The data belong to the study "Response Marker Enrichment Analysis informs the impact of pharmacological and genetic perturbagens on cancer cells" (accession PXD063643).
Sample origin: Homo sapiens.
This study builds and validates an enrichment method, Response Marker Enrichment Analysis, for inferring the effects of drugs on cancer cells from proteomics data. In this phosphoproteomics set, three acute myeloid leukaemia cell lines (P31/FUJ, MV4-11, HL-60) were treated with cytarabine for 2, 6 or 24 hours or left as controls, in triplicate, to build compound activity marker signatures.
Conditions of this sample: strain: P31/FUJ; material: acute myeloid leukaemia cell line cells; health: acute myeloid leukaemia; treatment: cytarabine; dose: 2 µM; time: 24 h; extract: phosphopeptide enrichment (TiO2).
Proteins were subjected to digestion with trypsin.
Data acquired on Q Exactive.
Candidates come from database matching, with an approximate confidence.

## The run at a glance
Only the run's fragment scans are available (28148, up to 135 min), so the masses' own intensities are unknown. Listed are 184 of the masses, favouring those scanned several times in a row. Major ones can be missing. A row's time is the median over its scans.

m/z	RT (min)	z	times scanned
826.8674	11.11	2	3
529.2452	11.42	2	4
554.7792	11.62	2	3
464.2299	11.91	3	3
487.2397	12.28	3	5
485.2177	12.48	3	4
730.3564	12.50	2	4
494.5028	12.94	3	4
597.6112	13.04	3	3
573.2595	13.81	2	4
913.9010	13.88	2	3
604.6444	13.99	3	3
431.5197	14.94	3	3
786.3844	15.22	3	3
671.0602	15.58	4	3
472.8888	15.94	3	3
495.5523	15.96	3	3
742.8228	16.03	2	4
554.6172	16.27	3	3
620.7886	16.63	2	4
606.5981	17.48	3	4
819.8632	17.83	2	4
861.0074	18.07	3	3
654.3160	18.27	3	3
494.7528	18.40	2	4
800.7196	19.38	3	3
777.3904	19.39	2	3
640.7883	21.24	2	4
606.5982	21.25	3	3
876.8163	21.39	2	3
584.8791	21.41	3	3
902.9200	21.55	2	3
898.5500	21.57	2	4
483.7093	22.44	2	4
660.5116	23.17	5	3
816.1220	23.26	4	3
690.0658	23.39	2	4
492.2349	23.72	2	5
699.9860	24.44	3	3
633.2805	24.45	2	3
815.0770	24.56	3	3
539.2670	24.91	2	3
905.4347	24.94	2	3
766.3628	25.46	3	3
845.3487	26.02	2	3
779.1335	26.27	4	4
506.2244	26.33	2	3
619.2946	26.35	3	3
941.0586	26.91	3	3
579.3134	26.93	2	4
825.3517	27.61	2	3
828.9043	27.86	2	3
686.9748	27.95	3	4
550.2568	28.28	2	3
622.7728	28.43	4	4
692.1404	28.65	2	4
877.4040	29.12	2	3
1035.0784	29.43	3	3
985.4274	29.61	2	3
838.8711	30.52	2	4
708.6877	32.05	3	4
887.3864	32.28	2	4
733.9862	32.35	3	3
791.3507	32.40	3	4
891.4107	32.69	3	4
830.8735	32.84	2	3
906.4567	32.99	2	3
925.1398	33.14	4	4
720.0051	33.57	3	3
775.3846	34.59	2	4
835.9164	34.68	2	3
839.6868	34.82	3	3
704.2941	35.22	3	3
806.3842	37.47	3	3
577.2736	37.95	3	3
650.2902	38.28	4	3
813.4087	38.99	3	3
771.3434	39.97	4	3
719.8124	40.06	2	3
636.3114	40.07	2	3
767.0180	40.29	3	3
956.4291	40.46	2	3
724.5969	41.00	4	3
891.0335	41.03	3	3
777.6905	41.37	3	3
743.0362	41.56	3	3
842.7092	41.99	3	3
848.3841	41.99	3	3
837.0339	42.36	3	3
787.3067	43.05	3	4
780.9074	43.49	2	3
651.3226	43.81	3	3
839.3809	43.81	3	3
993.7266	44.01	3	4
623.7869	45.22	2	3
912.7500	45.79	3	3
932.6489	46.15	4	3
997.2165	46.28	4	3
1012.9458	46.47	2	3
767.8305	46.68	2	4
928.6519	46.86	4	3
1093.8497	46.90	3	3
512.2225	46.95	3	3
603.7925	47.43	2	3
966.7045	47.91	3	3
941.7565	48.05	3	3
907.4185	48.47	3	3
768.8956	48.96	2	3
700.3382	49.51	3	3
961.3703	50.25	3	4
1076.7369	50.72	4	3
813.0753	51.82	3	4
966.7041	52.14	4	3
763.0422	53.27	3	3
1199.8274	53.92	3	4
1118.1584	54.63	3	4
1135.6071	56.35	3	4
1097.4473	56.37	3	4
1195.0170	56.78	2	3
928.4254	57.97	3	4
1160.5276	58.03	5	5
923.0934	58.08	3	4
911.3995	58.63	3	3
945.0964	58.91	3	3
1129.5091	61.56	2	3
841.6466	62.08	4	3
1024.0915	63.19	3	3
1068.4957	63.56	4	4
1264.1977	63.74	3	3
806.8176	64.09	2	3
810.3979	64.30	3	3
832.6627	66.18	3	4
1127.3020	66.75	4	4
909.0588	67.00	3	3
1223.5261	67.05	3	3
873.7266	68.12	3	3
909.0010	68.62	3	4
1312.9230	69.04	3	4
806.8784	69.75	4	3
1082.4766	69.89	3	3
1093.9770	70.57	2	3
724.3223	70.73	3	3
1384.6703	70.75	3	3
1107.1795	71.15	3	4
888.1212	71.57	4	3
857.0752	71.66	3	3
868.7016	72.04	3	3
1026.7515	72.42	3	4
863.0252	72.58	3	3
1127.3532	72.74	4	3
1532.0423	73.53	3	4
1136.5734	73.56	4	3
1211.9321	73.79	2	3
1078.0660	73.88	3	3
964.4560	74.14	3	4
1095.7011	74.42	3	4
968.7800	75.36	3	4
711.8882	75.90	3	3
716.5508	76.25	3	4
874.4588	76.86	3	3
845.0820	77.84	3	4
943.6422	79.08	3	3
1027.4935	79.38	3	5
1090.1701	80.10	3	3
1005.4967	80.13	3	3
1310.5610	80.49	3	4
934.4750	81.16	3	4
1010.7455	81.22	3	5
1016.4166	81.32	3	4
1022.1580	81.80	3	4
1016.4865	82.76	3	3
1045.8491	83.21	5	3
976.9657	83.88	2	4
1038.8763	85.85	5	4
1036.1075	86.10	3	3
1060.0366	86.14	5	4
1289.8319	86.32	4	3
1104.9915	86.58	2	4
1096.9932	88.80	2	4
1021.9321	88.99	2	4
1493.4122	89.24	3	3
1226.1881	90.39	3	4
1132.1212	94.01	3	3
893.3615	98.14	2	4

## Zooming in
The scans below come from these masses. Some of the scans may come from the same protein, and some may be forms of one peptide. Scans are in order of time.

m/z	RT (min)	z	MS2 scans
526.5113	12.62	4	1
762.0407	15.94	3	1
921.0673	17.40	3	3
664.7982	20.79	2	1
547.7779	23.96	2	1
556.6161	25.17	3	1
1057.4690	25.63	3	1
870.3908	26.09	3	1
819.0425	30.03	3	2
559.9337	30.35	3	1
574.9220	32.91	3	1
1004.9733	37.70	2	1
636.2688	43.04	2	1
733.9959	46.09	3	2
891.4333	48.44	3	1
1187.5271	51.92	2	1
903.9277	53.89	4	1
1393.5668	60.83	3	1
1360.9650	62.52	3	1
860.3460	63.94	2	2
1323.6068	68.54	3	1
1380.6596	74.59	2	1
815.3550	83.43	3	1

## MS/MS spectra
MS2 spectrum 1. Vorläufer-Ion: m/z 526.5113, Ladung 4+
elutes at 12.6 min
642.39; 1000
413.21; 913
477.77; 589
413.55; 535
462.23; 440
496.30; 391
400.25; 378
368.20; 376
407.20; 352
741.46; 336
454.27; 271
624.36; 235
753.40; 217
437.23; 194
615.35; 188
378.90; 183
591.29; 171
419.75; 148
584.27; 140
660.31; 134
Suggested sequence: RPNKQEESES[Phospho]PVERPLK
Confidence: moderate, 75%
Competing matches: RPNKQEES[Phospho]ESPVERPLK [very weak, 15%]
The fragments leave the site open.
Peak annotations, taking the likeliest candidate:
642.39; 1000 <y5>
413.21; 913 <unassigned>
477.77; 589 <unassigned>
413.55; 535 <unassigned>
462.23; 440 <unassigned>
496.30; 391 <b4>
400.25; 378 <unassigned>
368.20; 376 <b6-H2O(2+)>
407.20; 352 <unassigned>
741.46; 336 <y6>
454.27; 271 <unassigned>
624.36; 235 <b5>
753.40; 217 <b6>
437.23; 194 <unassigned>
615.35; 188 <unassigned>
378.90; 183 <unassigned>
591.29; 171 <unassigned>
419.75; 148 <unassigned>
584.27; 140 <b10-H3PO4(2+)>
660.31; 134 <unassigned>

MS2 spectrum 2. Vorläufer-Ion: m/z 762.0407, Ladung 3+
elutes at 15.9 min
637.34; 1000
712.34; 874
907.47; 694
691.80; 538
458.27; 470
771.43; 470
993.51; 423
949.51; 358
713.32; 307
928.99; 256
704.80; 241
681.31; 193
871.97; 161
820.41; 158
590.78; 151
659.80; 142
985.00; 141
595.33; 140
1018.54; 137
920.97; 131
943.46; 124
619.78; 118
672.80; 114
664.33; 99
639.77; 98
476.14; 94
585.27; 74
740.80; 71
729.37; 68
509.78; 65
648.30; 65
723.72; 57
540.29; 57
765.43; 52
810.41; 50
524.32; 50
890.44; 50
Suggested sequence: VTENGGSPQGIKS[Phospho]PSKPPGPNR
Confidence: strong, 90%
Peak annotations:
637.34; 1000 <y6>
712.34; 874 <unassigned>
907.47; 694 <unassigned>
691.80; 538 <unassigned>
458.27; 470 <unassigned>
771.43; 470 <y15-H3PO4(2+)>
993.51; 423 <y20-H3PO4(2+)>
949.51; 358 <y9>
713.32; 307 <unassigned>
928.99; 256 <y19-H3PO4(2+)>
704.80; 241 <unassigned>
681.31; 193 <unassigned>
871.97; 161 <y18-H3PO4(2+)>
820.41; 158 <y15(2+)>
590.78; 151 <unassigned>
659.80; 142 <unassigned>
985.00; 141 <unassigned>
595.33; 140 <unassigned>
1018.54; 137 <y10-H3PO4>
920.97; 131 <unassigned>
943.46; 124 <unassigned>
619.78; 118 <unassigned>
672.80; 114 <unassigned>
664.33; 99 <unassigned>
639.77; 98 <unassigned>
476.14; 94 <unassigned>
585.27; 74 <unassigned>
740.80; 71 <unassigned>
729.37; 68 <precursor-H3PO4(3+)>
509.78; 65 <y10-H3PO4(2+)>
648.30; 65 <unassigned>
723.72; 57 <unassigned>
540.29; 57 <y5>
765.43; 52 <y7>
810.41; 50 <unassigned>
524.32; 50 <unassigned>
890.44; 50 <unassigned>

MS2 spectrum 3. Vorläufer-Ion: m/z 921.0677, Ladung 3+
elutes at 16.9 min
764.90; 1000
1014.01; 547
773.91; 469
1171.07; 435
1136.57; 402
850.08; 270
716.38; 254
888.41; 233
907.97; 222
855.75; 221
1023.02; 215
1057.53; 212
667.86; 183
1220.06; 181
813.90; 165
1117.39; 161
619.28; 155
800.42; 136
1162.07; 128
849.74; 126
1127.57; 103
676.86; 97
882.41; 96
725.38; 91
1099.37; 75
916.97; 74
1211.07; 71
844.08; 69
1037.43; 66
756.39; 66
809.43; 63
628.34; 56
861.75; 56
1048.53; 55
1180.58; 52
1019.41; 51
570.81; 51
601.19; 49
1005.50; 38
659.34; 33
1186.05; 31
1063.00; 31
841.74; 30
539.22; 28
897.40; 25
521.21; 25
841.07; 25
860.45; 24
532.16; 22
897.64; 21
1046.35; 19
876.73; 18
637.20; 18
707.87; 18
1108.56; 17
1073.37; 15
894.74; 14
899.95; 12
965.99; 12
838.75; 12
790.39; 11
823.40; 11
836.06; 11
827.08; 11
Suggested sequence: SHS[Phospho]GTSPDNTAPPPPPPRPQPS[Phospho]HSR
Confidence: very weak, 30%
Competing matches: SHS[Phospho]GTSPDNTAPPPPPPRPQPSHS[Phospho]R [very weak, 30%]; S[Phospho]HSGTSPDNTAPPPPPPRPQPS[Phospho]HSR [very weak, 10%]; S[Phospho]HSGTSPDNTAPPPPPPRPQPSHS[Phospho]R [very weak, 10%]
The fragments leave the site open.
Peak annotations, taking the likeliest candidate:
764.90; 1000 <y14-H3PO4(2+)>
1014.01; 547 <y19-H3PO4(2+)>
773.91; 469 <unassigned>
1171.07; 435 <unassigned>
1136.57; 402 <y22-H3PO4(2+)>
850.08; 270 <unassigned>
716.38; 254 <y13-H3PO4(2+)>
888.41; 233 <precursor-H3PO4(3+)>
907.97; 222 <y17-H3PO4(2+)>
855.75; 221 <unassigned>
1023.02; 215 <unassigned>
1057.53; 212 <y20-H3PO4(2+)>
667.86; 183 <y12-H3PO4(2+)>
1220.06; 181 <y23-H3PO4(2+)>
813.90; 165 <y14(2+)>
1117.39; 161 <b11-H2O>
619.28; 155 <unassigned>
800.42; 136 <y15-H3PO4(2+)>
1162.07; 128 <unassigned>
849.74; 126 <unassigned>
1127.57; 103 <unassigned>
676.86; 97 <unassigned>
882.41; 96 <unassigned>
725.38; 91 <unassigned>
1099.37; 75 <unassigned>
916.97; 74 <unassigned>
1211.07; 71 <unassigned>
844.08; 69 <unassigned>
1037.43; 66 <b11-H3PO4>
756.39; 66 <unassigned>
809.43; 63 <unassigned>
628.34; 56 <unassigned>
861.75; 56 <unassigned>
1048.53; 55 <unassigned>
1180.58; 52 <unassigned>
1019.41; 51 <unassigned>
570.81; 51 <y10-H3PO4(2+)>
601.19; 49 <unassigned>
1005.50; 38 <unassigned>
659.34; 33 <unassigned>
1186.05; 31 <unassigned>
1063.00; 31 <y19(2+)>
841.74; 30 <unassigned>
539.22; 28 <b6-H3PO4>
897.40; 25 <unassigned>
521.21; 25 <unassigned>
841.07; 25 <unassigned>
860.45; 24 <unassigned>
532.16; 22 <b5-H2O>
897.64; 21 <unassigned>
1046.35; 19 <b10-H2O>
876.73; 18 <unassigned>
637.20; 18 <b6>
707.87; 18 <unassigned>
1108.56; 17 <unassigned>
1073.37; 15 <unassigned>
894.74; 14 <unassigned>
899.95; 12 <y16(2+)>
965.99; 12 <unassigned>
838.75; 12 <unassigned>
790.39; 11 <y7-H3PO4>
823.40; 11 <unassigned>
836.06; 11 <unassigned>
827.08; 11 <unassigned>

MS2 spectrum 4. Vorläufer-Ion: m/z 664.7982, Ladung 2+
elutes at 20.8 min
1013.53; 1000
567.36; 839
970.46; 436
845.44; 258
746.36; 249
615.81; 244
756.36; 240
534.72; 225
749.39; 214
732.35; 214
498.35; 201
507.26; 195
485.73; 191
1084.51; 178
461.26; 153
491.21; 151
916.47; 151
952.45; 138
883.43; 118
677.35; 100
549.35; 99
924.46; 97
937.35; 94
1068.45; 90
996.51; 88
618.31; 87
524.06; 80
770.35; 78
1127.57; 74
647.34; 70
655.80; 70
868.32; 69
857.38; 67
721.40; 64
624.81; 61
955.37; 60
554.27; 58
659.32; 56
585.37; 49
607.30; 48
Suggested sequence: FLSHS[Phospho]TDSLNK
Confidence: strong, 95%
Peak annotations:
1013.53; 1000 <unassigned>
567.36; 839 <unassigned>
970.46; 436 <b9-H3PO4>
845.44; 258 <unassigned>
746.36; 249 <y7-H3PO4>
615.81; 244 <precursor-H3PO4(2+)>
756.36; 240 <unassigned>
534.72; 225 <b9(2+)>
749.39; 214 <unassigned>
732.35; 214 <unassigned>
498.35; 201 <unassigned>
507.26; 195 <unassigned>
485.73; 191 <b9-H3PO4(2+)>
1084.51; 178 <b10-H3PO4>
461.26; 153 <unassigned>
491.21; 151 <y8(2+)>
916.47; 151 <unassigned>
952.45; 138 <unassigned>
883.43; 118 <y8-H3PO4>
677.35; 100 <y6>
549.35; 99 <unassigned>
924.46; 97 <unassigned>
937.35; 94 <b8-H2O>
1068.45; 90 <b9>
996.51; 88 <unassigned>
618.31; 87 <unassigned>
524.06; 80 <unassigned>
770.35; 78 <b7-H3PO4>
1127.57; 74 <unassigned>
647.34; 70 <unassigned>
655.80; 70 <precursor-H2O(2+)>
868.32; 69 <b7>
857.38; 67 <b8-H3PO4>
721.40; 64 <unassigned>
624.81; 61 <unassigned>
955.37; 60 <b8>
554.27; 58 <b5-H3PO4>
659.32; 56 <unassigned>
585.37; 49 <unassigned>
607.30; 48 <unassigned>
Further peaks fit a co-eluting peptide: NSNPALNDNLEK (2+, m/z 664.83): y5 618.31, y6 732.35, y7 845.44, y8 916.47, y9 1013.53, y10 1127.57

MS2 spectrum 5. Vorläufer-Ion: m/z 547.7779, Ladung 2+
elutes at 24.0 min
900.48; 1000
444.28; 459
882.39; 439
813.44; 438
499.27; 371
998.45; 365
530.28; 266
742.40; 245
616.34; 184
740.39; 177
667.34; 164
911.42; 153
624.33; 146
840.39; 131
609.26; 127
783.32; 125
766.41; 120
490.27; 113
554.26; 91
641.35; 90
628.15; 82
Suggested sequence: LVVSSPTS[Phospho]PK
Confidence: weak, 60%
Competing matches: LVVS[Phospho]SPTSPK [very weak, 15%]; LVVSSPT[Phospho]SPK [very weak, 10%]; LVVSS[Phospho]PTSPK [very weak, 5%]
The fragments leave the site open.
Peak annotations, taking the likeliest candidate:
900.48; 1000 <unassigned>
444.28; 459 <unassigned>
882.39; 439 <y8>
813.44; 438 <unassigned>
499.27; 371 <unassigned>
998.45; 365 <unassigned>
530.28; 266 <unassigned>
742.40; 245 <unassigned>
616.34; 184 <unassigned>
740.39; 177 <unassigned>
667.34; 164 <unassigned>
911.42; 153 <unassigned>
624.33; 146 <unassigned>
840.39; 131 <unassigned>
609.26; 127 <y5>
783.32; 125 <y7>
766.41; 120 <unassigned>
490.27; 113 <unassigned>
554.26; 91 <unassigned>
641.35; 90 <unassigned>
628.15; 82 <unassigned>

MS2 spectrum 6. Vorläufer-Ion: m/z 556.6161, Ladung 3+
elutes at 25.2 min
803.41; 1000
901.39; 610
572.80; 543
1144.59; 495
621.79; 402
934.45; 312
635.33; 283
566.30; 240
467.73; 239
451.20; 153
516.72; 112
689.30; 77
Suggested sequence: SKPIPIMPAS[Phospho]PQKGH
Confidence: strong, 90%
Peak annotations:
803.41; 1000 <y8-H3PO4>
901.39; 610 <y8>
572.80; 543 <y11-H3PO4(2+)>
1144.59; 495 <y11-H3PO4>
621.79; 402 <y11(2+)>
934.45; 312 <y9-H3PO4>
635.33; 283 <y6-H3PO4>
566.30; 240 <y5>
467.73; 239 <y9-H3PO4(2+)>
451.20; 153 <y8(2+)>
516.72; 112 <y9(2+)>
689.30; 77 <int. PAS[Phospho]PQK>

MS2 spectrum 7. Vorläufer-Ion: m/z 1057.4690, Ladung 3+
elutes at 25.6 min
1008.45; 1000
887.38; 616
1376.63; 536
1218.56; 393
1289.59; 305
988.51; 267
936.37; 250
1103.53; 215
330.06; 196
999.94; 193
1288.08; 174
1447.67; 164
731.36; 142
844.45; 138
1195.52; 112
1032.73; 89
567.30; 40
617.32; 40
Suggested sequence: AVGAQASVGS[Phospho]RSEGEGEAASADDGSLNTSGAGPK
Confidence: very weak, 30%
Competing matches: AVGAQAS[Phospho]VGSRSEGEGEAASADDGSLNTSGAGPK [very weak, 30%]; AVGAQASVGSRS[Phospho]EGEGEAASADDGSLNTSGAGPK [very weak, 30%]
The fragments leave the site open.
Peak annotations, taking the likeliest candidate:
1008.45; 1000 <unassigned>
887.38; 616 <unassigned>
1376.63; 536 <y15>
1218.56; 393 <y13>
1289.59; 305 <y14>
988.51; 267 <y11>
936.37; 250 <unassigned>
1103.53; 215 <y12>
330.06; 196 <unassigned>
999.94; 193 <unassigned>
1288.08; 174 <y28-H3PO4(2+)>
1447.67; 164 <y16>
731.36; 142 <y8>
844.45; 138 <y9>
1195.52; 112 <unassigned>
1032.73; 89 <unassigned>
567.30; 40 <b7-H2O>
617.32; 40 <y7>

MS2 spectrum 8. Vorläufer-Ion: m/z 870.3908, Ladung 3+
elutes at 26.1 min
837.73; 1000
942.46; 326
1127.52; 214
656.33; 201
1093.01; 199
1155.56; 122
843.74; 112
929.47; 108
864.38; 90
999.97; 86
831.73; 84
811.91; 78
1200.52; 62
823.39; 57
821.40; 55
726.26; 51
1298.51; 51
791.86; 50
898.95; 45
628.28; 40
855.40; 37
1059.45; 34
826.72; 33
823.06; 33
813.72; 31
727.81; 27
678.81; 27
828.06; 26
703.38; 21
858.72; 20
Suggested sequence: TRS[Phospho]WDSSSPVDRPEPEAASPTTR
Confidence: moderate, 80%
Competing matches: T[Phospho]RSWDSSSPVDRPEPEAASPTTR [very weak, 10%]
The fragments leave the site open.
Peak annotations, taking the likeliest candidate:
837.73; 1000 <precursor-H3PO4(3+)>
942.46; 326 <y18(2+)>
1127.52; 214 <y21-H3PO4(2+)>
656.33; 201 <y12(2+)>
1093.01; 199 <y20(2+)>
1155.56; 122 <y11>
843.74; 112 <unassigned>
929.47; 108 <y9>
864.38; 90 <precursor-H2O(3+)>
999.97; 86 <y19(2+)>
831.73; 84 <unassigned>
811.91; 78 <y15(2+)>
1200.52; 62 <b11-H3PO4>
823.39; 57 <unassigned>
821.40; 55 <unassigned>
726.26; 51 <b5>
1298.51; 51 <b11>
791.86; 50 <b14-H3PO4(2+)>
898.95; 45 <y17(2+)>
628.28; 40 <b5-H3PO4>
855.40; 37 <unassigned>
1059.45; 34 <b19-H2O(2+)>
826.72; 33 <unassigned>
823.06; 33 <unassigned>
813.72; 31 <unassigned>
727.81; 27 <b12(2+)>
678.81; 27 <unassigned>
828.06; 26 <unassigned>
703.38; 21 <y7>
858.72; 20 <unassigned>

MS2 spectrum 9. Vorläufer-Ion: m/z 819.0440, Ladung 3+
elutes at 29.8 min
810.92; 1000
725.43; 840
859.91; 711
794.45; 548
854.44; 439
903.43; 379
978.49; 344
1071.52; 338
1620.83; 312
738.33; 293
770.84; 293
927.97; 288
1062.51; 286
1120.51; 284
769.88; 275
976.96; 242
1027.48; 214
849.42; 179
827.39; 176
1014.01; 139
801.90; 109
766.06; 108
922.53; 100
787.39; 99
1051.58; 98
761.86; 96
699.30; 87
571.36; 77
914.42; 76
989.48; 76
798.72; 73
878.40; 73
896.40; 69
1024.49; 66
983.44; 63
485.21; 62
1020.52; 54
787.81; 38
Suggested sequence: SQDATFSPGSEQAEKS[Phospho]PGPIVSR
Confidence: very strong, 99%
Peak annotations:
810.92; 1000 <y16-H3PO4(2+)>
725.43; 840 <y7>
859.91; 711 <y16(2+)>
794.45; 548 <y8-H3PO4>
854.44; 439 <y17-H3PO4(2+)>
903.43; 379 <y17(2+)>
978.49; 344 <y19-H3PO4(2+)>
1071.52; 338 <y21-H3PO4(2+)>
1620.83; 312 <y16-H3PO4>
738.33; 293 <unassigned>
770.84; 293 <unassigned>
927.97; 288 <y18-H3PO4(2+)>
1062.51; 286 <unassigned>
1120.51; 284 <y21(2+)>
769.88; 275 <unassigned>
976.96; 242 <y18(2+)>
1027.48; 214 <y19(2+)>
849.42; 179 <unassigned>
827.39; 176 <unassigned>
1014.01; 139 <y20-H3PO4(2+)>
801.90; 109 <unassigned>
766.06; 108 <unassigned>
922.53; 100 <y9-H3PO4>
787.39; 99 <unassigned>
1051.58; 98 <y10-H3PO4>
761.86; 96 <unassigned>
699.30; 87 <unassigned>
571.36; 77 <y5>
914.42; 76 <unassigned>
989.48; 76 <unassigned>
798.72; 73 <unassigned>
878.40; 73 <unassigned>
896.40; 69 <unassigned>
1024.49; 66 <unassigned>
983.44; 63 <unassigned>
485.21; 62 <unassigned>
1020.52; 54 <y9>
787.81; 38 <unassigned>

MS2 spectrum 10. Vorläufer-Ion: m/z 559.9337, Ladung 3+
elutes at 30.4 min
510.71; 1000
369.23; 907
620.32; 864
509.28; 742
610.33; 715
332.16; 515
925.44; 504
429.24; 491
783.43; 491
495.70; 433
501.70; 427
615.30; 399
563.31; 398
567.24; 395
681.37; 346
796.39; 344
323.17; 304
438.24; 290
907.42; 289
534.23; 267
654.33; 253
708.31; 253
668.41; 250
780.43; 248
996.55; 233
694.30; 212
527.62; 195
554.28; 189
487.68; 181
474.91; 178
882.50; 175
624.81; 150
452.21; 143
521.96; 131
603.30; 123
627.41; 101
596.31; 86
Suggested sequence: AS[Phospho]SLNENVDHSALLK
Confidence: weak, 55%
Competing matches: ASS[Phospho]LNENVDHSALLK [very weak, 35%]
The fragments leave the site open.
Peak annotations, taking the likeliest candidate:
510.71; 1000 <unassigned>
369.23; 907 <unassigned>
620.32; 864 <y11(2+)>
509.28; 742 <unassigned>
610.33; 715 <unassigned>
332.16; 515 <unassigned>
925.44; 504 <unassigned>
429.24; 491 <unassigned>
783.43; 491 <y7>
495.70; 433 <unassigned>
501.70; 427 <unassigned>
615.30; 399 <unassigned>
563.31; 398 <y10(2+)>
567.24; 395 <unassigned>
681.37; 346 <unassigned>
796.39; 344 <unassigned>
323.17; 304 <unassigned>
438.24; 290 <unassigned>
907.42; 289 <unassigned>
534.23; 267 <unassigned>
654.33; 253 <unassigned>
708.31; 253 <unassigned>
668.41; 250 <y6>
780.43; 248 <unassigned>
996.55; 233 <y9>
694.30; 212 <unassigned>
527.62; 195 <unassigned>
554.28; 189 <unassigned>
487.68; 181 <unassigned>
474.91; 178 <unassigned>
882.50; 175 <y8>
624.81; 150 <unassigned>
452.21; 143 <unassigned>
521.96; 131 <unassigned>
603.30; 123 <unassigned>
627.41; 101 <unassigned>
596.31; 86 <unassigned>

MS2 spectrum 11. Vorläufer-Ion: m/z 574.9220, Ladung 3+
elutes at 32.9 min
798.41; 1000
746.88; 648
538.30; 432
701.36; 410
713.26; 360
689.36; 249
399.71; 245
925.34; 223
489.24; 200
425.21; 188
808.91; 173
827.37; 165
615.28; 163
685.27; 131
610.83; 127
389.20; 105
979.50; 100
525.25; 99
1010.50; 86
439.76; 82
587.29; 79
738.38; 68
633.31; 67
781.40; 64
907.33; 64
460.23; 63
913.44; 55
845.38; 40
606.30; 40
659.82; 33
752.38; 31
Suggested sequence: YRS[Phospho]PEPDPYLSYR
Confidence: very strong, 99%
Peak annotations:
798.41; 1000 <y6>
746.88; 648 <unassigned>
538.30; 432 <y4>
701.36; 410 <y5>
713.26; 360 <b5>
689.36; 249 <unassigned>
399.71; 245 <y6(2+)>
925.34; 223 <b7>
489.24; 200 <unassigned>
425.21; 188 <y3>
808.91; 173 <unassigned>
827.37; 165 <b7-H3PO4>
615.28; 163 <b5-H3PO4>
685.27; 131 <a5>
610.83; 127 <unassigned>
389.20; 105 <unassigned>
979.50; 100 <unassigned>
525.25; 99 <unassigned>
1010.50; 86 <y8>
439.76; 82 <unassigned>
587.29; 79 <unassigned>
738.38; 68 <unassigned>
633.31; 67 <unassigned>
781.40; 64 <y6-NH3>
907.33; 64 <b7-H2O>
460.23; 63 <unassigned>
913.44; 55 <y7>
845.38; 40 <unassigned>
606.30; 40 <unassigned>
659.82; 33 <unassigned>
752.38; 31 <unassigned>

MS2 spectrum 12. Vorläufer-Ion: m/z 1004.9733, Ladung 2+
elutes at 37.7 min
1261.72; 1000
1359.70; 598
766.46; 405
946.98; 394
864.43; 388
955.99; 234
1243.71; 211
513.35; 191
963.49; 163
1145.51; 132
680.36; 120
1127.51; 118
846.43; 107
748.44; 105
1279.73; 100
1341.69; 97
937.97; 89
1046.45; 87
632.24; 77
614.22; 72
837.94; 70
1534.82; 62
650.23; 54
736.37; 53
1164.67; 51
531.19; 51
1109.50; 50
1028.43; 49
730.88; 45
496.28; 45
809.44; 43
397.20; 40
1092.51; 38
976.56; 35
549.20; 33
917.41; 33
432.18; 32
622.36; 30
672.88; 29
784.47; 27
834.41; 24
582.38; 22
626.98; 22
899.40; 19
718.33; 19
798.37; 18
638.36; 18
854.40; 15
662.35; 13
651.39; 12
Suggested sequence: SMGTGDTPGLEVPSS[Phospho]PLRK
Confidence: moderate, 65%
Competing matches: SMGTGDTPGLEVPS[Phospho]SPLRK [very weak, 30%]
The fragments leave the site open.
Peak annotations, taking the likeliest candidate:
1261.72; 1000 <y12-H3PO4>
1359.70; 598 <y12>
766.46; 405 <y7-H3PO4>
946.98; 394 <unassigned>
864.43; 388 <y7>
955.99; 234 <precursor-H3PO4(2+)>
1243.71; 211 <unassigned>
513.35; 191 <y4>
963.49; 163 <y8>
1145.51; 132 <b12>
680.36; 120 <unassigned>
1127.51; 118 <b12-H2O>
846.43; 107 <y7-H2O>
748.44; 105 <unassigned>
1279.73; 100 <unassigned>
1341.69; 97 <y12-H2O>
937.97; 89 <unassigned>
1046.45; 87 <b11>
632.24; 77 <b7-H2O>
614.22; 72 <unassigned>
837.94; 70 <unassigned>
1534.82; 62 <y15-H3PO4>
650.23; 54 <unassigned>
736.37; 53 <unassigned>
1164.67; 51 <y11-H3PO4>
531.19; 51 <b6-H2O>
1109.50; 50 <unassigned>
1028.43; 49 <b11-H2O>
730.88; 45 <y13(2+)>
496.28; 45 <int. PGLEV>
809.44; 43 <unassigned>
397.20; 40 <int. PGLE>
1092.51; 38 <unassigned>
976.56; 35 <unassigned>
549.20; 33 <b6>
917.41; 33 <b10>
432.18; 32 <unassigned>
622.36; 30 <unassigned>
672.88; 29 <unassigned>
784.47; 27 <unassigned>
834.41; 24 <unassigned>
582.38; 22 <y5-H3PO4>
626.98; 22 <unassigned>
899.40; 19 <b10-H2O>
718.33; 19 <int. PSS[Phospho]PLR>
798.37; 18 <unassigned>
638.36; 18 <unassigned>
854.40; 15 <unassigned>
662.35; 13 <unassigned>
651.39; 12 <unassigned>

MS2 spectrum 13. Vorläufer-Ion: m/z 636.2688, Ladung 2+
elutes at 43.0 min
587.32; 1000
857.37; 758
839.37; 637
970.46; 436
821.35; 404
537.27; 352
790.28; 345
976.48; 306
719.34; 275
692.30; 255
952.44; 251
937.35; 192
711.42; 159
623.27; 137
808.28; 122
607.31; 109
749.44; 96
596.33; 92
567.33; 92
Suggested sequence: S[Phospho]QSLLT[Phospho]FSTK
Confidence: weak, 45%
Competing matches: S[Phospho]QS[Phospho]LLTFSTK [very weak, 25%]; S[Phospho]QSLLTFS[Phospho]TK [very weak, 10%]; S[Phospho]QSLLTFST[Phospho]K [very weak, 5%]
The fragments leave the site open.
Peak annotations, taking the likeliest candidate:
587.32; 1000 <unassigned>
857.37; 758 <unassigned>
839.37; 637 <b7-H3PO4>
970.46; 436 <unassigned>
821.35; 404 <unassigned>
537.27; 352 <unassigned>
790.28; 345 <b6>
976.48; 306 <y8>
719.34; 275 <unassigned>
692.30; 255 <b6-H3PO4>
952.44; 251 <unassigned>
937.35; 192 <b7>
711.42; 159 <unassigned>
623.27; 137 <unassigned>
808.28; 122 <unassigned>
607.31; 109 <unassigned>
749.44; 96 <unassigned>
596.33; 92 <unassigned>
567.33; 92 <unassigned>

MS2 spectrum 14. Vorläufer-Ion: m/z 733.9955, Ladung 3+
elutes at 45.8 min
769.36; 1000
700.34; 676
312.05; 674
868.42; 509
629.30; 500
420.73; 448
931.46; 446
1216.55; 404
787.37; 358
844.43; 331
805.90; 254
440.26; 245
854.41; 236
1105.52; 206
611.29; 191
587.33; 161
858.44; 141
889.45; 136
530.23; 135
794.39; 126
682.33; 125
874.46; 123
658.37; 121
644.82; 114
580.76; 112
Suggested sequence: HTFSGVASVESS[Phospho]SGEAFHVGK
Confidence: weak, 45%
Competing matches: HTFSGVAS[Phospho]VESSSGEAFHVGK [very weak, 25%]; HTFSGVASVES[Phospho]SSGEAFHVGK [very weak, 25%]
The fragments leave the site open.
Peak annotations, taking the likeliest candidate:
769.36; 1000 <b8-H2O>
700.34; 676 <b7>
312.05; 674 <unassigned>
868.42; 509 <b9-H2O>
629.30; 500 <b6>
420.73; 448 <unassigned>
931.46; 446 <y9>
1216.55; 404 <y12-H3PO4>
787.37; 358 <b8>
844.43; 331 <y8>
805.90; 254 <unassigned>
440.26; 245 <y4>
854.41; 236 <unassigned>
1105.52; 206 <unassigned>
611.29; 191 <b6-H2O>
587.33; 161 <y5>
858.44; 141 <unassigned>
889.45; 136 <unassigned>
530.23; 135 <b5>
794.39; 126 <unassigned>
682.33; 125 <b7-H2O>
874.46; 123 <unassigned>
658.37; 121 <y6>
644.82; 114 <unassigned>
580.76; 112 <unassigned>

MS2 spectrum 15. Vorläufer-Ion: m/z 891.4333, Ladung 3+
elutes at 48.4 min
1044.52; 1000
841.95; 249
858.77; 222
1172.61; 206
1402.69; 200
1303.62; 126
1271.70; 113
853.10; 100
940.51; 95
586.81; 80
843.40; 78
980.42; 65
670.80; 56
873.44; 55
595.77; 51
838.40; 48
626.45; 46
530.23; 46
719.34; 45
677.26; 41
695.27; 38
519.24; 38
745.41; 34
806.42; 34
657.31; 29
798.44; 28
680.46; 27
Suggested sequence: TGS[Phospho]DHTNPTSPLLVKPSDLLEENK
Confidence: very weak, 25%
Competing matches: T[Phospho]GSDHTNPTSPLLVKPSDLLEENK [very weak, 20%]; TGSDHTNPTS[Phospho]PLLVKPSDLLEENK [very weak, 20%]; TGSDHT[Phospho]NPTSPLLVKPSDLLEENK [very weak, 20%]
The fragments leave the site open.
Peak annotations, taking the likeliest candidate:
1044.52; 1000 <y9>
841.95; 249 <unassigned>
858.77; 222 <precursor-H3PO4(3+)>
1172.61; 206 <y10>
1402.69; 200 <b14-H3PO4>
1303.62; 126 <b13-H3PO4>
1271.70; 113 <y11>
853.10; 100 <unassigned>
940.51; 95 <y17(2+)>
586.81; 80 <y10(2+)>
843.40; 78 <y7-NH3>
980.42; 65 <b10-H3PO4>
670.80; 56 <unassigned>
873.44; 55 <unassigned>
595.77; 51 <b12-H3PO4(2+)>
838.40; 48 <unassigned>
626.45; 46 <unassigned>
530.23; 46 <unassigned>
719.34; 45 <unassigned>
677.26; 41 <unassigned>
695.27; 38 <b7-H3PO4>
519.24; 38 <y4>
745.41; 34 <y6>
806.42; 34 <unassigned>
657.31; 29 <unassigned>
798.44; 28 <unassigned>
680.46; 27 <unassigned>

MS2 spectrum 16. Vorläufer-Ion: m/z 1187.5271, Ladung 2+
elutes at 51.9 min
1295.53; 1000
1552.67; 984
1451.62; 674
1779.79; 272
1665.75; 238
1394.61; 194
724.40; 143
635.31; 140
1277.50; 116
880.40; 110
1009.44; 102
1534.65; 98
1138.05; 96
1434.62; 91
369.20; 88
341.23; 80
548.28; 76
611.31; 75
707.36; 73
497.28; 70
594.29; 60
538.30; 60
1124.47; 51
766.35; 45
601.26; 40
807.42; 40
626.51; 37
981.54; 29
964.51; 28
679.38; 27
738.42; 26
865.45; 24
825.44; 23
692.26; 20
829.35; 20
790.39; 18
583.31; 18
Suggested sequence: SVS[Phospho]IQNITGVGNDENMSNTWK
Confidence: weak, 60%
Competing matches: S[Phospho]VSIQNITGVGNDENMSNTWK [weak, 40%]
The fragments leave the site open.
Peak annotations, taking the likeliest candidate:
1295.53; 1000 <y11>
1552.67; 984 <y14>
1451.62; 674 <y13>
1779.79; 272 <y16>
1665.75; 238 <y15>
1394.61; 194 <unassigned>
724.40; 143 <b7-H3PO4>
635.31; 140 <y5>
1277.50; 116 <unassigned>
880.40; 110 <y7>
1009.44; 102 <y8>
1534.65; 98 <y14-H2O>
1138.05; 96 <unassigned>
1434.62; 91 <unassigned>
369.20; 88 <unassigned>
341.23; 80 <unassigned>
548.28; 76 <y4>
611.31; 75 <b6-H3PO4>
707.36; 73 <unassigned>
497.28; 70 <b5-H3PO4>
594.29; 60 <unassigned>
538.30; 60 <unassigned>
1124.47; 51 <y9>
766.35; 45 <y6>
601.26; 40 <unassigned>
807.42; 40 <unassigned>
626.51; 37 <unassigned>
981.54; 29 <b10-H3PO4>
964.51; 28 <unassigned>
679.38; 27 <unassigned>
738.42; 26 <unassigned>
865.45; 24 <unassigned>
825.44; 23 <b8-H3PO4>
692.26; 20 <b6-NH3>
829.35; 20 <unassigned>
790.39; 18 <unassigned>
583.31; 18 <unassigned>

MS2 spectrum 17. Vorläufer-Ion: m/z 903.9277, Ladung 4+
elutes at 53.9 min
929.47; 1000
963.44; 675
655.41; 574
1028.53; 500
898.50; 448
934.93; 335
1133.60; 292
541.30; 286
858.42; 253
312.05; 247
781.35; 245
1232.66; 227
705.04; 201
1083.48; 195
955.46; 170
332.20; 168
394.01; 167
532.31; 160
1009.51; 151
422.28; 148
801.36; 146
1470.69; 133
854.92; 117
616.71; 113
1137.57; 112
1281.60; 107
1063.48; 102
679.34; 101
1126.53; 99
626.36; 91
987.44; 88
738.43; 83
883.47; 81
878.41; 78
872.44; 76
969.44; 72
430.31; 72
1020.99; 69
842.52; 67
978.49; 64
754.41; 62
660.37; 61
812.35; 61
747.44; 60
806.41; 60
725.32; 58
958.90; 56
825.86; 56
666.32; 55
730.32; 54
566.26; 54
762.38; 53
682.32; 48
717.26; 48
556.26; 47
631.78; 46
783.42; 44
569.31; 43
Suggested sequence: KPPVPLDWAEVQSQGEETNAS[Phospho]DQQNEPQLGLK
Confidence: weak, 50%
Competing matches: KPPVPLDWAEVQS[Phospho]QGEETNASDQQNEPQLGLK [very weak, 35%]; KPPVPLDWAEVQSQGEET[Phospho]NASDQQNEPQLGLK [very weak, 5%]
The fragments leave the site open.
Peak annotations, taking the likeliest candidate:
929.47; 1000 <unassigned>
963.44; 675 <unassigned>
655.41; 574 <y6>
1028.53; 500 <unassigned>
898.50; 448 <y8>
934.93; 335 <unassigned>
1133.60; 292 <b10>
541.30; 286 <unassigned>
858.42; 253 <unassigned>
312.05; 247 <unassigned>
781.35; 245 <unassigned>
1232.66; 227 <b11>
705.04; 201 <unassigned>
1083.48; 195 <y19(2+)>
955.46; 170 <unassigned>
332.20; 168 <unassigned>
394.01; 167 <unassigned>
532.31; 160 <unassigned>
1009.51; 151 <unassigned>
422.28; 148 <b4>
801.36; 146 <unassigned>
1470.69; 133 <unassigned>
854.92; 117 <unassigned>
616.71; 113 <unassigned>
1137.57; 112 <y10-NH3>
1281.60; 107 <unassigned>
1063.48; 102 <unassigned>
679.34; 101 <unassigned>
1126.53; 99 <unassigned>
626.36; 91 <unassigned>
987.44; 88 <unassigned>
738.43; 83 <unassigned>
883.47; 81 <unassigned>
878.41; 78 <unassigned>
872.44; 76 <b16-H2O(2+)>
969.44; 72 <unassigned>
430.31; 72 <y4>
1020.99; 69 <unassigned>
842.52; 67 <unassigned>
978.49; 64 <unassigned>
754.41; 62 <unassigned>
660.37; 61 <unassigned>
812.35; 61 <unassigned>
747.44; 60 <b7>
806.41; 60 <unassigned>
725.32; 58 <unassigned>
958.90; 56 <unassigned>
825.86; 56 <unassigned>
666.32; 55 <unassigned>
730.32; 54 <unassigned>
566.26; 54 <unassigned>
762.38; 53 <y14-H3PO4(2+)>
682.32; 48 <unassigned>
717.26; 48 <unassigned>
556.26; 47 <unassigned>
631.78; 46 <unassigned>
783.42; 44 <unassigned>
569.31; 43 <unassigned>

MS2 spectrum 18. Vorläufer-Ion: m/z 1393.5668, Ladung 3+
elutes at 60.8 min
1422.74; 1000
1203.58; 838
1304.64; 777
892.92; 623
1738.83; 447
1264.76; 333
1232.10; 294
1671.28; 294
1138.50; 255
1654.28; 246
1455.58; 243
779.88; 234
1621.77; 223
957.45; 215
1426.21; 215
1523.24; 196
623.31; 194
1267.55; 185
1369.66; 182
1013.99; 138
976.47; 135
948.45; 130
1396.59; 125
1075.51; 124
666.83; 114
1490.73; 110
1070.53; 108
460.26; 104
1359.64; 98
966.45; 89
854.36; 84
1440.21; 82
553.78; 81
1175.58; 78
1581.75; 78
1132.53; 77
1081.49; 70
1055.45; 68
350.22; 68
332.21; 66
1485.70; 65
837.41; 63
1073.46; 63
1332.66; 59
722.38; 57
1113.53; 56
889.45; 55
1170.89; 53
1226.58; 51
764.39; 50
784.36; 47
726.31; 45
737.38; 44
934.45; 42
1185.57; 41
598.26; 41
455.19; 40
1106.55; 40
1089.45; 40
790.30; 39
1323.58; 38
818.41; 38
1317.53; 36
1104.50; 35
Suggested sequence: EIQNM[Oxidation]DDNIDETY[Phospho]GVNVQFESDEEEGDEDVYGEVR selected as M+1
Confidence: weak, 45%
Competing matches: EIQNM[Oxidation]DDNIDETYGVNVQFES[Phospho]DEEEGDEDVYGEVR selected as M+1 [very weak, 35%]; EIQNM[Oxidation]DDNIDET[Phospho]YGVNVQFESDEEEGDEDVYGEVR selected as M+1 [very weak, 5%]
The fragments leave the site open.
Peak annotations, taking the likeliest candidate:
1422.74; 1000 <unassigned>
1203.58; 838 <unassigned>
1304.64; 777 <unassigned>
892.92; 623 <unassigned>
1738.83; 447 <unassigned>
1264.76; 333 <unassigned>
1232.10; 294 <unassigned>
1671.28; 294 <unassigned>
1138.50; 255 <y10>
1654.28; 246 <unassigned>
1455.58; 243 <unassigned>
779.88; 234 <unassigned>
1621.77; 223 <unassigned>
957.45; 215 <unassigned>
1426.21; 215 <unassigned>
1523.24; 196 <unassigned>
623.31; 194 <y5>
1267.55; 185 <y11>
1369.66; 182 <unassigned>
1013.99; 138 <unassigned>
976.47; 135 <unassigned>
948.45; 130 <y8-H2O>
1396.59; 125 <y12>
1075.51; 124 <unassigned>
666.83; 114 <unassigned>
1490.73; 110 <unassigned>
1070.53; 108 <unassigned>
460.26; 104 <y4>
1359.64; 98 <unassigned>
966.45; 89 <y8>
854.36; 84 <unassigned>
1440.21; 82 <unassigned>
553.78; 81 <unassigned>
1175.58; 78 <unassigned>
1581.75; 78 <unassigned>
1132.53; 77 <unassigned>
1081.49; 70 <y9>
1055.45; 68 <unassigned>
350.22; 68 <unassigned>
332.21; 66 <unassigned>
1485.70; 65 <unassigned>
837.41; 63 <y7>
1073.46; 63 <unassigned>
1332.66; 59 <unassigned>
722.38; 57 <y6>
1113.53; 56 <unassigned>
889.45; 55 <unassigned>
1170.89; 53 <unassigned>
1226.58; 51 <unassigned>
764.39; 50 <unassigned>
784.36; 47 <unassigned>
726.31; 45 <unassigned>
737.38; 44 <unassigned>
934.45; 42 <unassigned>
1185.57; 41 <unassigned>
598.26; 41 <unassigned>
455.19; 40 <unassigned>
1106.55; 40 <unassigned>
1089.45; 40 <b9>
790.30; 39 <unassigned>
1323.58; 38 <unassigned>
818.41; 38 <unassigned>
1317.53; 36 <unassigned>
1104.50; 35 <unassigned>

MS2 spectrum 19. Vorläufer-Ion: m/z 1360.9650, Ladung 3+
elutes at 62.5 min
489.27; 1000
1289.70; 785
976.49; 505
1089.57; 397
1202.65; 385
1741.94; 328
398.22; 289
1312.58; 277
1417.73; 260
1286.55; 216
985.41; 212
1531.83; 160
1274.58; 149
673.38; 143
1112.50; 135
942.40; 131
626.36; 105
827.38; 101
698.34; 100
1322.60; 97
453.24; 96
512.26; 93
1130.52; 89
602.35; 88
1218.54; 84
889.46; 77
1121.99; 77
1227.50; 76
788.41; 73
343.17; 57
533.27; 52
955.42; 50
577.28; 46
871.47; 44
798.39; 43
Suggested sequence: FHINWEDNTEKLEDAES[Phospho]SNPNLQSLLSTDALPSASK
Confidence: weak, 55%
Competing matches: FHINWEDNTEKLEDAESS[Phospho]NPNLQSLLSTDALPSASK [very weak, 35%]
The fragments leave the site open.
Peak annotations, taking the likeliest candidate:
489.27; 1000 <y5>
1289.70; 785 <y13>
976.49; 505 <y10>
1089.57; 397 <y11>
1202.65; 385 <y12>
1741.94; 328 <y17>
398.22; 289 <b3>
1312.58; 277 <unassigned>
1417.73; 260 <y14>
1286.55; 216 <b10>
985.41; 212 <unassigned>
1531.83; 160 <unassigned>
1274.58; 149 <unassigned>
673.38; 143 <y7>
1112.50; 135 <unassigned>
942.40; 131 <b7>
626.36; 105 <unassigned>
827.38; 101 <b6>
698.34; 100 <b5>
1322.60; 97 <unassigned>
453.24; 96 <unassigned>
512.26; 93 <b4>
1130.52; 89 <unassigned>
602.35; 88 <y6>
1218.54; 84 <unassigned>
889.46; 77 <y9>
1121.99; 77 <unassigned>
1227.50; 76 <unassigned>
788.41; 73 <y8>
343.17; 57 <unassigned>
533.27; 52 <unassigned>
955.42; 50 <unassigned>
577.28; 46 <unassigned>
871.47; 44 <y17(2+)>
798.39; 43 <unassigned>

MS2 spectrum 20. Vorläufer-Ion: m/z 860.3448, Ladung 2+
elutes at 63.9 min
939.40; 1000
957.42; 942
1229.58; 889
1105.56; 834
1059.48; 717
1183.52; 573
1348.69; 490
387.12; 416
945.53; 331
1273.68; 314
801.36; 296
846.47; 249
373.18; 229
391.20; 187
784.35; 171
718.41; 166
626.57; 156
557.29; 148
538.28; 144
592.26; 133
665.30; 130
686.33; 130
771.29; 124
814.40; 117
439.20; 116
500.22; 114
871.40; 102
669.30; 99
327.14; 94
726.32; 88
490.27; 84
Suggested sequence: ILENSEDSS[Phospho]PEC[Carbamidomethyl]LF
Confidence: moderate, 70%
Competing matches: ILENSEDS[Phospho]SPEC[Carbamidomethyl]LF [very weak, 15%]
The fragments leave the site open.
Peak annotations, taking the likeliest candidate:
939.40; 1000 <unassigned>
957.42; 942 <b9-H3PO4>
1229.58; 889 <unassigned>
1105.56; 834 <unassigned>
1059.48; 717 <unassigned>
1183.52; 573 <b11-H3PO4>
1348.69; 490 <unassigned>
387.12; 416 <unassigned>
945.53; 331 <unassigned>
1273.68; 314 <unassigned>
801.36; 296 <b7>
846.47; 249 <unassigned>
373.18; 229 <unassigned>
391.20; 187 <unassigned>
784.35; 171 <unassigned>
718.41; 166 <unassigned>
626.57; 156 <unassigned>
557.29; 148 <b5>
538.28; 144 <unassigned>
592.26; 133 <unassigned>
665.30; 130 <y5>
686.33; 130 <b6>
771.29; 124 <unassigned>
814.40; 117 <unassigned>
439.20; 116 <y3>
500.22; 114 <unassigned>
871.40; 102 <unassigned>
669.30; 99 <b6-NH3>
327.14; 94 <unassigned>
726.32; 88 <unassigned>
490.27; 84 <unassigned>

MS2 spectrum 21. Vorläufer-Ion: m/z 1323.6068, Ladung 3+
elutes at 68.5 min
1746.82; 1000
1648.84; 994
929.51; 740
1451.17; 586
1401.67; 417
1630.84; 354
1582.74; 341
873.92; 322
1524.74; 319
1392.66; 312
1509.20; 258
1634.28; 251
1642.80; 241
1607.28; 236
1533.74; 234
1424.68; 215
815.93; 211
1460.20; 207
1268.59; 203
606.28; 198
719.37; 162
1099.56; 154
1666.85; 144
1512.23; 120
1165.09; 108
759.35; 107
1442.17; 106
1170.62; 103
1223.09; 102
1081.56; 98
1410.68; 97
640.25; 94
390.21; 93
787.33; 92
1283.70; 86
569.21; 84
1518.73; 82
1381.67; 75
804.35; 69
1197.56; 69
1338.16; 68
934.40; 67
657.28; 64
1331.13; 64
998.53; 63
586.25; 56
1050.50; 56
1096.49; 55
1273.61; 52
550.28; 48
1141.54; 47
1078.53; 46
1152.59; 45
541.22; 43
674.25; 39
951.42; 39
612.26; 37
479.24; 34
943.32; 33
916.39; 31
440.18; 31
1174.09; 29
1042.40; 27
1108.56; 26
Suggested sequence: LGDNGEAFFVQETDNDQEVIPMHLATS[Phospho]PILSEGASR selected as M+1
Confidence: very strong, 98%
Peak annotations:
1746.82; 1000 <y16>
1648.84; 994 <y16-H3PO4>
929.51; 740 <y9>
1451.17; 586 <y26-NH3(2+)>
1401.67; 417 <unassigned>
1630.84; 354 <unassigned>
1582.74; 341 <y28(2+)>
873.92; 322 <y16(2+)>
1524.74; 319 <unassigned>
1392.66; 312 <unassigned>
1509.20; 258 <y27(2+)>
1634.28; 251 <unassigned>
1642.80; 241 <y30-H3PO4(2+)>
1607.28; 236 <y29-H3PO4(2+)>
1533.74; 234 <y28-H3PO4(2+)>
1424.68; 215 <unassigned>
815.93; 211 <unassigned>
1460.20; 207 <y27-H3PO4(2+)>
1268.59; 203 <y12>
606.28; 198 <y6>
719.37; 162 <y7>
1099.56; 154 <y11-H3PO4>
1666.85; 144 <unassigned>
1512.23; 120 <unassigned>
1165.09; 108 <unassigned>
759.35; 107 <unassigned>
1442.17; 106 <unassigned>
1170.62; 103 <y12-H3PO4>
1223.09; 102 <y22(2+)>
1081.56; 98 <unassigned>
1410.68; 97 <y26-H3PO4(2+)>
640.25; 94 <b7-NH3>
390.21; 93 <y4>
787.33; 92 <b8-NH3>
1283.70; 86 <y13-H3PO4>
569.21; 84 <b6-NH3>
1518.73; 82 <y14>
1381.67; 75 <y13>
804.35; 69 <b8>
1197.56; 69 <y11>
1338.16; 68 <unassigned>
934.40; 67 <b9-NH3>
657.28; 64 <b7>
1331.13; 64 <y24(2+)>
998.53; 63 <y10-H3PO4>
586.25; 56 <b6>
1050.50; 56 <b10>
1096.49; 55 <y10>
1273.61; 52 <unassigned>
550.28; 48 <int. PMHLA>
1141.54; 47 <unassigned>
1078.53; 46 <unassigned>
1152.59; 45 <unassigned>
541.22; 43 <unassigned>
674.25; 39 <unassigned>
951.42; 39 <b9>
612.26; 37 <unassigned>
479.24; 34 <int. IPMH>
943.32; 33 <unassigned>
916.39; 31 <unassigned>
440.18; 31 <b5-NH3>
1174.09; 29 <y22-H3PO4(2+)>
1042.40; 27 <unassigned>
1108.56; 26 <y20(2+)>

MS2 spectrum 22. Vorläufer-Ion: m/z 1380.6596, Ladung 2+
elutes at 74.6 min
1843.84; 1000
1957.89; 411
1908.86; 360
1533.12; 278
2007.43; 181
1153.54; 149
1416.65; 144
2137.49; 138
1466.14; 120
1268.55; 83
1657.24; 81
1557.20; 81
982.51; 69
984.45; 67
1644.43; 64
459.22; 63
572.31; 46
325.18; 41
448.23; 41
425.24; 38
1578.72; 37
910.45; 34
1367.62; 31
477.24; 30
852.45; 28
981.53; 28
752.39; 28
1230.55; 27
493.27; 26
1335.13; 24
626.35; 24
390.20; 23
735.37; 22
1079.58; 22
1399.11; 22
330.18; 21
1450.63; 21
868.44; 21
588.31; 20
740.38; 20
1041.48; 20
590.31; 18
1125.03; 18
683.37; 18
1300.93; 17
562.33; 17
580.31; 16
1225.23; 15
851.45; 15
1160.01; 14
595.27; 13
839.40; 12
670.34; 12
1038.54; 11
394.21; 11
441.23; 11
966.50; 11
Suggested sequence: DVPATREVLGS[Phospho]LPNVFS[Phospho]ALC[Carbamidomethyl]LNAR selected as M+1
Confidence: weak, 55%
Peak annotations:
1843.84; 1000 <unassigned>
1957.89; 411 <unassigned>
1908.86; 360 <unassigned>
1533.12; 278 <unassigned>
2007.43; 181 <unassigned>
1153.54; 149 <unassigned>
1416.65; 144 <unassigned>
2137.49; 138 <unassigned>
1466.14; 120 <unassigned>
1268.55; 83 <unassigned>
1657.24; 81 <unassigned>
1557.20; 81 <unassigned>
982.51; 69 <unassigned>
984.45; 67 <unassigned>
1644.43; 64 <unassigned>
459.22; 63 <unassigned>
572.31; 46 <unassigned>
325.18; 41 <unassigned>
448.23; 41 <unassigned>
425.24; 38 <unassigned>
1578.72; 37 <unassigned>
910.45; 34 <unassigned>
1367.62; 31 <unassigned>
477.24; 30 <unassigned>
852.45; 28 <unassigned>
981.53; 28 <b9>
752.39; 28 <unassigned>
1230.55; 27 <y10>
493.27; 26 <unassigned>
1335.13; 24 <unassigned>
626.35; 24 <unassigned>
390.20; 23 <unassigned>
735.37; 22 <unassigned>
1079.58; 22 <unassigned>
1399.11; 22 <unassigned>
330.18; 21 <unassigned>
1450.63; 21 <unassigned>
868.44; 21 <b8>
588.31; 20 <unassigned>
740.38; 20 <unassigned>
1041.48; 20 <unassigned>
590.31; 18 <unassigned>
1125.03; 18 <unassigned>
683.37; 18 <unassigned>
1300.93; 17 <unassigned>
562.33; 17 <unassigned>
580.31; 16 <unassigned>
1225.23; 15 <unassigned>
851.45; 15 <unassigned>
1160.01; 14 <unassigned>
595.27; 13 <unassigned>
839.40; 12 <unassigned>
670.34; 12 <unassigned>
1038.54; 11 <b10>
394.21; 11 <unassigned>
441.23; 11 <unassigned>
966.50; 11 <unassigned>

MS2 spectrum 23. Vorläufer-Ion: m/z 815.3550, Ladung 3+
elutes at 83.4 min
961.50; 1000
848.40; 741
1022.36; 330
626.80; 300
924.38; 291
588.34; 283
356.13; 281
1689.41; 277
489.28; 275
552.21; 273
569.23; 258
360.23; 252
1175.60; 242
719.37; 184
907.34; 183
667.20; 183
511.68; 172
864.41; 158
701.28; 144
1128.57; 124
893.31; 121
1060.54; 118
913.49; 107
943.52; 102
Suggested sequence: QQDS[Phospho]QPEEVM[Oxidation]DVLEMVENVK selected as M+1
Confidence: very strong, 99%
Peak annotations:
961.50; 1000 <y8>
848.40; 741 <y7>
1022.36; 330 <b8>
626.80; 300 <unassigned>
924.38; 291 <b8-H3PO4>
588.34; 283 <y5>
356.13; 281 <unassigned>
1689.41; 277 <unassigned>
489.28; 275 <y4>
552.21; 273 <unassigned>
569.23; 258 <b5-H3PO4>
360.23; 252 <y3>
1175.60; 242 <y10>
719.37; 184 <y6>
907.34; 183 <unassigned>
667.20; 183 <b5>
511.68; 172 <unassigned>
864.41; 158 <unassigned>
701.28; 144 <unassigned>
1128.57; 124 <unassigned>
893.31; 121 <b7>
1060.54; 118 <unassigned>
913.49; 107 <unassigned>
943.52; 102 <unassigned>

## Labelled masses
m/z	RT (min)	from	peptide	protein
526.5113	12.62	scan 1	RPNKQEESES[Phospho]PVERPLK (site uncertain)	SRPK1
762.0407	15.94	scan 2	VTENGGSPQGIKS[Phospho]PSKPPGPNR	RREB1
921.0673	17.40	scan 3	SHS[Phospho]GTSPDNTAPPPPPPRPQPS[Phospho]HSR (site uncertain)	REPS1
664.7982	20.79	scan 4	FLSHS[Phospho]TDSLNK	AKAP13
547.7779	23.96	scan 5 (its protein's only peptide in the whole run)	LVVSSPTS[Phospho]PK (site uncertain)	PLEKHM1 (rests on one peptide)
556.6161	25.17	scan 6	SKPIPIMPAS[Phospho]PQKGH	DNM1L
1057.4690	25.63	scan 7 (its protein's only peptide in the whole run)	AVGAQASVGS[Phospho]RSEGEGEAASADDGSLNTSGAGPK (site uncertain)	BABAM1 (rests on one peptide)
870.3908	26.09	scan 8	TRS[Phospho]WDSSSPVDRPEPEAASPTTR (site uncertain)	ZC3HC1
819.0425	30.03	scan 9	SQDATFSPGSEQAEKS[Phospho]PGPIVSR	ZC3HC1
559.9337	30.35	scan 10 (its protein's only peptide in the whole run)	AS[Phospho]SLNENVDHSALLK (site uncertain)	PPP1R9B (rests on one peptide)
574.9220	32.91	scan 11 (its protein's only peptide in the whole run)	YRS[Phospho]PEPDPYLSYR	CLK3 (rests on one peptide)
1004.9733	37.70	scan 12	SMGTGDTPGLEVPSS[Phospho]PLRK (site uncertain)	ZC3HC1
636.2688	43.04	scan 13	S[Phospho]QSLLT[Phospho]FSTK (site uncertain)	WDR75
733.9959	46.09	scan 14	HTFSGVASVESS[Phospho]SGEAFHVGK (site uncertain)	AHSG of Bos taurus, a contaminant
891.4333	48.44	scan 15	TGS[Phospho]DHTNPTSPLLVKPSDLLEENK (site uncertain)	REPS1
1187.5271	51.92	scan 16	SVS[Phospho]IQNITGVGNDENMSNTWK (site uncertain)	AKAP13
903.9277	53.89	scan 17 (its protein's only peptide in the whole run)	KPPVPLDWAEVQSQGEETNAS[Phospho]DQQNEPQLGLK (site uncertain)	UBA2 (rests on one peptide)
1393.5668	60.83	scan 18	EIQNM[Oxidation]DDNIDETY[Phospho]GVNVQFESDEEEGDEDVYGEVR selected as M+1 (site uncertain)	SNRNP200
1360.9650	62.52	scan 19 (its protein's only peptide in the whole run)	FHINWEDNTEKLEDAES[Phospho]SNPNLQSLLSTDALPSASK (site uncertain)	ASF1A (rests on one peptide)
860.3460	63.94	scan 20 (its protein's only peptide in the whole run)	ILENSEDSS[Phospho]PEC[Carbamidomethyl]LF (site uncertain)	HELLS (rests on one peptide)
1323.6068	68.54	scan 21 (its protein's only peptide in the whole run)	LGDNGEAFFVQETDNDQEVIPMHLATS[Phospho]PILSEGASR selected as M+1	LPIN1 (rests on one peptide)
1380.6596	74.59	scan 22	DVPATREVLGS[Phospho]LPNVFS[Phospho]ALC[Carbamidomethyl]LNAR selected as M+1 (uncertain)	HUWE1, if the peptide is right
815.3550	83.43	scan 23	QQDS[Phospho]QPEEVM[Oxidation]DVLEMVENVK selected as M+1	PNN

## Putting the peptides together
- Scans 3 and 15: 2 peptides of RalBP1-associated Eps domain-containing protein 1 (REPS1, Q96D71). These scans cover residues 473-496 and 535-559 of its 796 residues.
- Scans 4 and 16: 2 peptides of A-kinase anchor protein 13 (AKAP13, Q12802). These scans cover residues 1904-1935 of its 2813 residues.
- Scans 8, 9 and 12: 3 peptides of Zinc finger C3HC-type protein 1 (ZC3HC1, Q86WB0). These scans cover residues 329-374 and 381-399 of its 502 residues.